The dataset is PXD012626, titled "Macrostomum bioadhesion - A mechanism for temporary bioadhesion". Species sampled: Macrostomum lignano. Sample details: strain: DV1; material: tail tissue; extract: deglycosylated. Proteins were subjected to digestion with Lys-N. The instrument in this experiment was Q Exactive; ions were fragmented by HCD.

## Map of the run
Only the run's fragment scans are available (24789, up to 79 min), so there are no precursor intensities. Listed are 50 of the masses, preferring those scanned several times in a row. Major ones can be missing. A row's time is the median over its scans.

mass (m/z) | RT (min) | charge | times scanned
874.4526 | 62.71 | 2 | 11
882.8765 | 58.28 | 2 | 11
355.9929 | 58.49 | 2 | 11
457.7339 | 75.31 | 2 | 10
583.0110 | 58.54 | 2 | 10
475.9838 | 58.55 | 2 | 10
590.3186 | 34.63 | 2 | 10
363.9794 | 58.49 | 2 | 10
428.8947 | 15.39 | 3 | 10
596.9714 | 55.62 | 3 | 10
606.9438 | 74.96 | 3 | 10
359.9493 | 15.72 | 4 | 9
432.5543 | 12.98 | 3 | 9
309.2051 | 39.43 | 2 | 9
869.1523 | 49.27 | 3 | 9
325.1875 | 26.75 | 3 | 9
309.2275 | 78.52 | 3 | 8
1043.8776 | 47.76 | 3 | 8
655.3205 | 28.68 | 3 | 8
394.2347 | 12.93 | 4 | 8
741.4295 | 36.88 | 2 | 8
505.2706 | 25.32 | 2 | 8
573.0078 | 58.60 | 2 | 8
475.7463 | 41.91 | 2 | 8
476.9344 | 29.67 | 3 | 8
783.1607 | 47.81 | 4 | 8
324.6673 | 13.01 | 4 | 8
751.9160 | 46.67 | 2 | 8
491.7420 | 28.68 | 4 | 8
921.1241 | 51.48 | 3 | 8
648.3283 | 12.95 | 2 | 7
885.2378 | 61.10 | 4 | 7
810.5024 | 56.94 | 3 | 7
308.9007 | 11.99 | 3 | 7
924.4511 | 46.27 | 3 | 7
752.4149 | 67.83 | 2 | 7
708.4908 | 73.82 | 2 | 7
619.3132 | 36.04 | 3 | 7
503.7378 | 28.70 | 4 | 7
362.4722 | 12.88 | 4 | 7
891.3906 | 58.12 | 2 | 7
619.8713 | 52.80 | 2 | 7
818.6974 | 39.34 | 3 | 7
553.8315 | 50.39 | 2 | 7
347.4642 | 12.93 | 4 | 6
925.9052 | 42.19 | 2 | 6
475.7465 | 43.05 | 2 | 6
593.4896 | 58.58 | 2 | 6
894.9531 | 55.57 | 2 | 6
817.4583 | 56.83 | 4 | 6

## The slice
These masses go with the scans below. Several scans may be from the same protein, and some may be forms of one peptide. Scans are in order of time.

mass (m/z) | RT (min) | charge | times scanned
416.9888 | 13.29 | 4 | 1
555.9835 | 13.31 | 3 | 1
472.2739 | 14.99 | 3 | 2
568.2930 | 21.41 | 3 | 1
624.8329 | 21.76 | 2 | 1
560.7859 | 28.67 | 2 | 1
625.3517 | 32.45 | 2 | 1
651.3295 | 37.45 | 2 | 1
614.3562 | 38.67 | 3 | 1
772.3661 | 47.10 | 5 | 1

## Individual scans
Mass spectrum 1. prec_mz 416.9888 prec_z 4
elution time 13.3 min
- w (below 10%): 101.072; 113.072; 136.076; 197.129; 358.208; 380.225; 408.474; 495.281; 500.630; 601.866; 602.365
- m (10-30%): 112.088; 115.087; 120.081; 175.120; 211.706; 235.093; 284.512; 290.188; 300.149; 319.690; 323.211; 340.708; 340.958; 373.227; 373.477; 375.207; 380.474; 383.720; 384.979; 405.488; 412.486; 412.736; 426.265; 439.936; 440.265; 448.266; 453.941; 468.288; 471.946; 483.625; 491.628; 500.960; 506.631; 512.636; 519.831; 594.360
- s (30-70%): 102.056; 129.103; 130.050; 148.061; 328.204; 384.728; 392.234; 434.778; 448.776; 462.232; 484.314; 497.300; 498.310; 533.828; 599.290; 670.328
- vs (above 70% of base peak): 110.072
Marked peaks: {"148.061": "y1", "235.093": "y2", "462.232": "y4", "599.290": "y5", "300.149": "y5²⁺", "670.328": "y6", "328.204": "b5²⁺", "392.234": "b6²⁺", "448.776": "b7²⁺", "498.310": "b8²⁺", "533.828": "b9²⁺", "453.941": "b11³⁺", "506.631": "b13³⁺", "130.050": "y1-H2O", "319.690": "b5-NH3²⁺", "383.720": "b6-NH3²⁺", "440.265": "b7-NH3²⁺", "412.486": "p-H2O⁴⁺", "412.736": "p-NH3⁴⁺", "101.072": "Q immonium", "102.056": "E immonium", "110.072": "H immonium", "112.088": "R-NH3 immonium"}
Leading candidate: KVRRDQLVAHRASE
Posterior probability: 0.99

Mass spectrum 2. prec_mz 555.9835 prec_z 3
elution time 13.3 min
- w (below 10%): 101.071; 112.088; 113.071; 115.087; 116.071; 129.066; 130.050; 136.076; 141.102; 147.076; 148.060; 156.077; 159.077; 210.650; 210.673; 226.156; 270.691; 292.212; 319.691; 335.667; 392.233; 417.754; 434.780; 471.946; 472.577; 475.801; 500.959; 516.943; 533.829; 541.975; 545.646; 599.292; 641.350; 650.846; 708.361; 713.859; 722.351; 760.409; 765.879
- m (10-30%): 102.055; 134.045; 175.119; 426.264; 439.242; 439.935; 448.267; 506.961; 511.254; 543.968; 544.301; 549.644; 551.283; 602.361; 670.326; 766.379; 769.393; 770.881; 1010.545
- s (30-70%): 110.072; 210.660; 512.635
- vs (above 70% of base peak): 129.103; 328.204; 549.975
Marked peaks: {"148.060": "y1", "599.292": "y5", "670.326": "y6", "335.667": "y6²⁺", "769.393": "y7", "1010.545": "y9", "270.691": "b4²⁺", "328.204": "b5²⁺", "392.233": "b6²⁺", "533.829": "b9²⁺", "602.361": "b10²⁺", "130.050": "y1-H2O", "760.409": "y13-NH3²⁺", "319.691": "b5-NH3²⁺", "549.644": "p-H2O³⁺", "549.975": "p-NH3³⁺", "101.071": "Q immonium", "102.055": "E immonium", "110.072": "H immonium", "112.088": "R-NH3 immonium"}
Leading candidate: KVRRDQLVAHRASE at M+1
Posterior probability: 0.99

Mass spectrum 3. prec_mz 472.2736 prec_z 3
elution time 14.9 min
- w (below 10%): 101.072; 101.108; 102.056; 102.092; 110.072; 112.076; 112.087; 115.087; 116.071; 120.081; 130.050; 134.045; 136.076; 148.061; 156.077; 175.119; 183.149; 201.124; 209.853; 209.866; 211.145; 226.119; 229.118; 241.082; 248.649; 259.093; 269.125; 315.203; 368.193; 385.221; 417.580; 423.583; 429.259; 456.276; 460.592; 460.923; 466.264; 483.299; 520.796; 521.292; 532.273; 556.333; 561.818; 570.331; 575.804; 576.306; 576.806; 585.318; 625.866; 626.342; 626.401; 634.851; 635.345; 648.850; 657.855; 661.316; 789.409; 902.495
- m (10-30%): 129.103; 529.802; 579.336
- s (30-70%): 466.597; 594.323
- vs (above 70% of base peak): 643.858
Marked peaks: {"148.061": "y1", "532.273": "y4", "661.316": "y5", "789.409": "y6", "902.495": "y7", "529.802": "y8²⁺", "594.323": "y9²⁺", "643.858": "y10²⁺", "626.401": "b5", "130.050": "y1-H2O", "259.093": "y2-H2O", "520.796": "y8-H2O²⁺", "521.292": "y8-NH3²⁺", "585.318": "y9-H2O²⁺", "634.851": "y10-H2O²⁺", "635.345": "y10-NH3²⁺", "211.145": "b2-NH3", "248.649": "b4-NH3²⁺", "625.866": "b10-NH3²⁺", "101.108": "a1", "466.264": "p-H2O³⁺", "466.597": "p-NH3³⁺", "201.124": "int. VE-CO", "229.118": "int. VE", "385.221": "int. VER", "102.056": "E immonium", "112.087": "R-NH3 immonium"}
Leading candidate: KVERIKERVEE
Posterior probability: 0.99

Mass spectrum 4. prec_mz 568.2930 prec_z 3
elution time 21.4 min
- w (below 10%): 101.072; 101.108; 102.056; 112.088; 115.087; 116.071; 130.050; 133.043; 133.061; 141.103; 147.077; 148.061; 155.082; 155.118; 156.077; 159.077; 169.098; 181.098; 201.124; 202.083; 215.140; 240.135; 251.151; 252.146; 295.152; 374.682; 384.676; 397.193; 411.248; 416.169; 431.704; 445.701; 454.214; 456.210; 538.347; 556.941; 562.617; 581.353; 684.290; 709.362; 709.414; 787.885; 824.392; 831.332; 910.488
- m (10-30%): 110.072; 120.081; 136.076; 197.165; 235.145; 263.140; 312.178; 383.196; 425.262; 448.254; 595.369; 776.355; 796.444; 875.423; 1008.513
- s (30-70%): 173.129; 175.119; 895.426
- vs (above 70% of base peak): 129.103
Marked peaks: {"175.119": "y1", "312.178": "y2", "425.262": "y3", "538.347": "y4", "595.369": "y5", "709.414": "y6", "796.444": "y7", "910.488": "y8", "787.885": "y13²⁺", "397.193": "b6²⁺", "454.214": "b7²⁺", "295.152": "y2-NH3", "776.355": "b6-NH3", "445.701": "b7-NH3²⁺", "101.108": "a1", "562.617": "p-NH3³⁺", "110.072": "H immonium", "112.088": "R-NH3 immonium", "120.081": "F immonium", "133.043": "C(cam) immonium"}
Leading candidate: KSRNC[Carbamidomethyl]FNSNGLIHR
Posterior probability: 0.99

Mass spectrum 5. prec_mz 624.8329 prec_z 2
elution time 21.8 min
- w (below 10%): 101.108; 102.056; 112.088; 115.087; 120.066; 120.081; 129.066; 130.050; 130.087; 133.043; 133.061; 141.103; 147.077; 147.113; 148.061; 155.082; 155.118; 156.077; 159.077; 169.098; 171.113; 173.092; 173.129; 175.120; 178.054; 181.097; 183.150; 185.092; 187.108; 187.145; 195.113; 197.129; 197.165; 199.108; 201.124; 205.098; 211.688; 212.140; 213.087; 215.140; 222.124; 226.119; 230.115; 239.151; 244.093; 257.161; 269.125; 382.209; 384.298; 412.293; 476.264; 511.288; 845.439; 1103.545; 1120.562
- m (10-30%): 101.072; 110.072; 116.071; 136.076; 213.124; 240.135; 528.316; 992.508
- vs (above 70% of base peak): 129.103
Marked peaks: {"147.113": "y1", "528.316": "y5", "845.439": "y8", "992.508": "y9", "1120.562": "y10", "257.161": "b2", "129.103": "y1-H2O", "130.087": "y1-NH3", "511.288": "y5-NH3", "1103.545": "y10-NH3", "239.151": "b2-H2O", "240.135": "b2-NH3", "101.108": "a1", "269.125": "int. PGN", "382.209": "int. PGNL", "101.072": "Q immonium", "102.056": "E immonium", "120.081": "F immonium"}
Leading candidate: KQFSTEPGNLK
Posterior probability: 0.99

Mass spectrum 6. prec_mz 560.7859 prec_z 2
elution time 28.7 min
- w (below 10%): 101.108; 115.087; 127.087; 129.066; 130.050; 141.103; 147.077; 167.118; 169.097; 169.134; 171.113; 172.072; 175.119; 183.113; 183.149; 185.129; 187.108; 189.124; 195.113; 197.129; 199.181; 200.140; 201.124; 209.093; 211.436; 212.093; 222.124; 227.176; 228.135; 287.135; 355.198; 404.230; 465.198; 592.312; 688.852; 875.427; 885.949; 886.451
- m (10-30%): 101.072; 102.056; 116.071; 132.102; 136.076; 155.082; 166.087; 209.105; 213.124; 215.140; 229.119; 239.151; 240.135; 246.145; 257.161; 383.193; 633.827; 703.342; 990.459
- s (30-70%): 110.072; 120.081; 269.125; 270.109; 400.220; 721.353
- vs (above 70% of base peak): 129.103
Marked peaks: {"132.102": "y1", "246.145": "y2", "400.220": "y4", "257.161": "b2", "404.230": "b3", "592.312": "b5", "721.353": "b6", "875.427": "b8", "228.135": "y2-H2O", "229.119": "y2-NH3", "383.193": "y4-NH3", "239.151": "b2-H2O", "240.135": "b2-NH3", "703.342": "b6-H2O", "101.108": "a1", "269.125": "int. PGN", "465.198": "int. FSTE", "101.072": "Q immonium", "102.056": "E immonium", "120.081": "F immonium"}
Leading candidate: KQFSTEPGNL
Posterior probability: 0.99

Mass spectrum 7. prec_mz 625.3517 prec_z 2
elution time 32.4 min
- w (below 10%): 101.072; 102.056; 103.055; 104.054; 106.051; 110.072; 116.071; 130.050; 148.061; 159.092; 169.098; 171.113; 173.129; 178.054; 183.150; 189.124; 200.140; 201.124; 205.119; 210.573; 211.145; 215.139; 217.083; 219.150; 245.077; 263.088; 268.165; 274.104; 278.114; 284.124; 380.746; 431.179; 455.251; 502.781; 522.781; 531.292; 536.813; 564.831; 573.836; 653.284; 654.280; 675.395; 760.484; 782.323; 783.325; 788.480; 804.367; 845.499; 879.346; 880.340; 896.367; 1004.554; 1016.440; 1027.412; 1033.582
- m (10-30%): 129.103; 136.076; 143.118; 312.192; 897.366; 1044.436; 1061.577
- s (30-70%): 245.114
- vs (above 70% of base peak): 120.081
Marked peaks: -
Leading candidate: no confident match

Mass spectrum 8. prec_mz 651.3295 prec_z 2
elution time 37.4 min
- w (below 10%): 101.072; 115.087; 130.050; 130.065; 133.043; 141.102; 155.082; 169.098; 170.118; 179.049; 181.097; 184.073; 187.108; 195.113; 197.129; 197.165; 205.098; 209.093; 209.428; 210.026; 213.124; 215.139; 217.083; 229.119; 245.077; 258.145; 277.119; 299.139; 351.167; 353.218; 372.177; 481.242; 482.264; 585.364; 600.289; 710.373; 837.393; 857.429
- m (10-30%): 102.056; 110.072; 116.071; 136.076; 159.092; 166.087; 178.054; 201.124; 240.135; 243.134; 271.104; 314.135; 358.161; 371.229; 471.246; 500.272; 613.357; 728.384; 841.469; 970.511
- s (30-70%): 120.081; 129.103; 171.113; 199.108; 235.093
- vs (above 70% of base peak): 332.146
Marked peaks: {"235.093": "y2", "332.146": "y3", "258.145": "b2", "371.229": "b3", "500.272": "b4", "613.357": "b5", "728.384": "b6", "841.469": "b7", "970.511": "b8", "217.083": "y2-H2O", "314.135": "y3-H2O", "240.135": "b2-H2O", "353.218": "b3-H2O", "482.264": "b4-H2O", "710.373": "b6-H2O", "585.364": "a5", "358.161": "int. EID", "372.177": "int. EIE", "471.246": "int. IEID", "102.056": "E immonium"}
Leading candidate: KEIEIDIEPTD
Posterior probability: 0.99

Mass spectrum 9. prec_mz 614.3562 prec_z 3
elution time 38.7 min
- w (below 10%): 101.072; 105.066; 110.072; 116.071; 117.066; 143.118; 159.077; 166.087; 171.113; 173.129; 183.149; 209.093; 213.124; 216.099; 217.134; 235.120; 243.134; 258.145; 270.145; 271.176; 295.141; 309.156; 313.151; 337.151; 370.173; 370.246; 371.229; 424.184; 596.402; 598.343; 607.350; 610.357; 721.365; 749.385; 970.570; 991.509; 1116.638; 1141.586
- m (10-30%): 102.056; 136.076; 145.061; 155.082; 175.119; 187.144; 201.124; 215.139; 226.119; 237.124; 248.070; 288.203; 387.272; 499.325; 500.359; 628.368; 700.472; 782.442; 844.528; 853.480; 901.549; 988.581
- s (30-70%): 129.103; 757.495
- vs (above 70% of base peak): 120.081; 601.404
Marked peaks: {"175.119": "y1", "288.203": "y2", "387.272": "y3", "500.359": "y4", "601.404": "y5", "700.472": "y6", "757.495": "y7", "844.528": "y8", "901.549": "y9", "988.581": "y10", "1116.638": "y12", "607.350": "y13²⁺", "499.325": "b5", "628.368": "b6", "782.442": "b8", "853.480": "b9", "1141.586": "b13", "271.176": "y2-NH3", "370.246": "y3-NH3", "970.570": "y10-H2O", "598.343": "y13-H2O²⁺", "213.124": "b2-NH3", "610.357": "b6-H2O", "117.066": "int. SG-CO", "143.118": "int. GI-CO", "145.061": "int. SG", "155.082": "int. PG", "159.077": "int. AS", "171.113": "int. GI", "173.129": "int. TV-CO", "187.144": "int. TL-CO", "201.124": "int. TV", "215.139": "int. TL", "216.099": "int. GAS", "226.119": "int. PGA", "243.134": "int. IE", "258.145": "int. TVG", "313.151": "int. PGAS", "370.173": "int. PGASG", "371.229": "int. TVGI", "102.056": "E immonium"}
Leading candidate: KTVGIEPGASGSGVTLVLR
Posterior probability: 0.99

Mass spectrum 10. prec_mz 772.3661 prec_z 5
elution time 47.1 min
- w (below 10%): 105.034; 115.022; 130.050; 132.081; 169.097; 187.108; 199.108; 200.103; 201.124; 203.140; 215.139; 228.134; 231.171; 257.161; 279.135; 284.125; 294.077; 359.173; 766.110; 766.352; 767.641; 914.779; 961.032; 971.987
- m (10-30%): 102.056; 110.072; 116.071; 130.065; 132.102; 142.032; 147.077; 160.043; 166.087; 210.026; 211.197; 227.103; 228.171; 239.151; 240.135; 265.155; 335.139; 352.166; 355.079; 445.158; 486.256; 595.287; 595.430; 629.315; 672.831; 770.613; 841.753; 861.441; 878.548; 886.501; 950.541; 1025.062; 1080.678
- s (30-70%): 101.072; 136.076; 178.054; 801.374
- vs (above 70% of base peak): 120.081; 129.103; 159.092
Marked peaks: -
Leading candidate: no reliable match

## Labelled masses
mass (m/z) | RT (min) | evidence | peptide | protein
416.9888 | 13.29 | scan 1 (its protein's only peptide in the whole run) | KVRRDQLVAHRASE | C2H2-type domain-containing protein (A0A267DVS6) (rests on one peptide)
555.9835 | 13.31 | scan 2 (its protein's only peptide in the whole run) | KVRRDQLVAHRASE at M+1 | C2H2-type domain-containing protein (A0A267DVS6) (rests on one peptide)
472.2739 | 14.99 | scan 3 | KVERIKERVEE | Ubiquitin-like protein NEDD8 (A0A267FIT7)
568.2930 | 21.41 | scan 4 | KSRNC[Carbamidomethyl]FNSNGLIHR | Large ribosomal subunit protein eL28 (A0A267FQU9)
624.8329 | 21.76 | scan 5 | KQFSTEPGNLK | Large ribosomal subunit protein eL28 (A0A267FQU9)
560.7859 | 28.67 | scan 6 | KQFSTEPGNL | Large ribosomal subunit protein eL28 (A0A267FQU9)
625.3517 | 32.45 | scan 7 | unknown | -
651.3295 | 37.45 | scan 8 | KEIEIDIEPTD | Ubiquitin-like protein NEDD8 (A0A267FIT7)
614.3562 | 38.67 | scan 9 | KTVGIEPGASGSGVTLVLR | Large ribosomal subunit protein eL28 (A0A267FQU9)
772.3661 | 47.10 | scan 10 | unknown | -

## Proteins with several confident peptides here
- Scans 3 and 8: 2 peptides of Ubiquitin-like protein NEDD8 (BOX15_Mlig023668g4, A0A267FIT7). These scans cover residues 14-35 of its 80 residues.
- Scans 4, 5, 6 and 9: 4 peptides of Large ribosomal subunit protein eL28 (BOX15_Mlig017654g1, A0A267FQU9). These scans cover residues 26-68 of its 131 residues.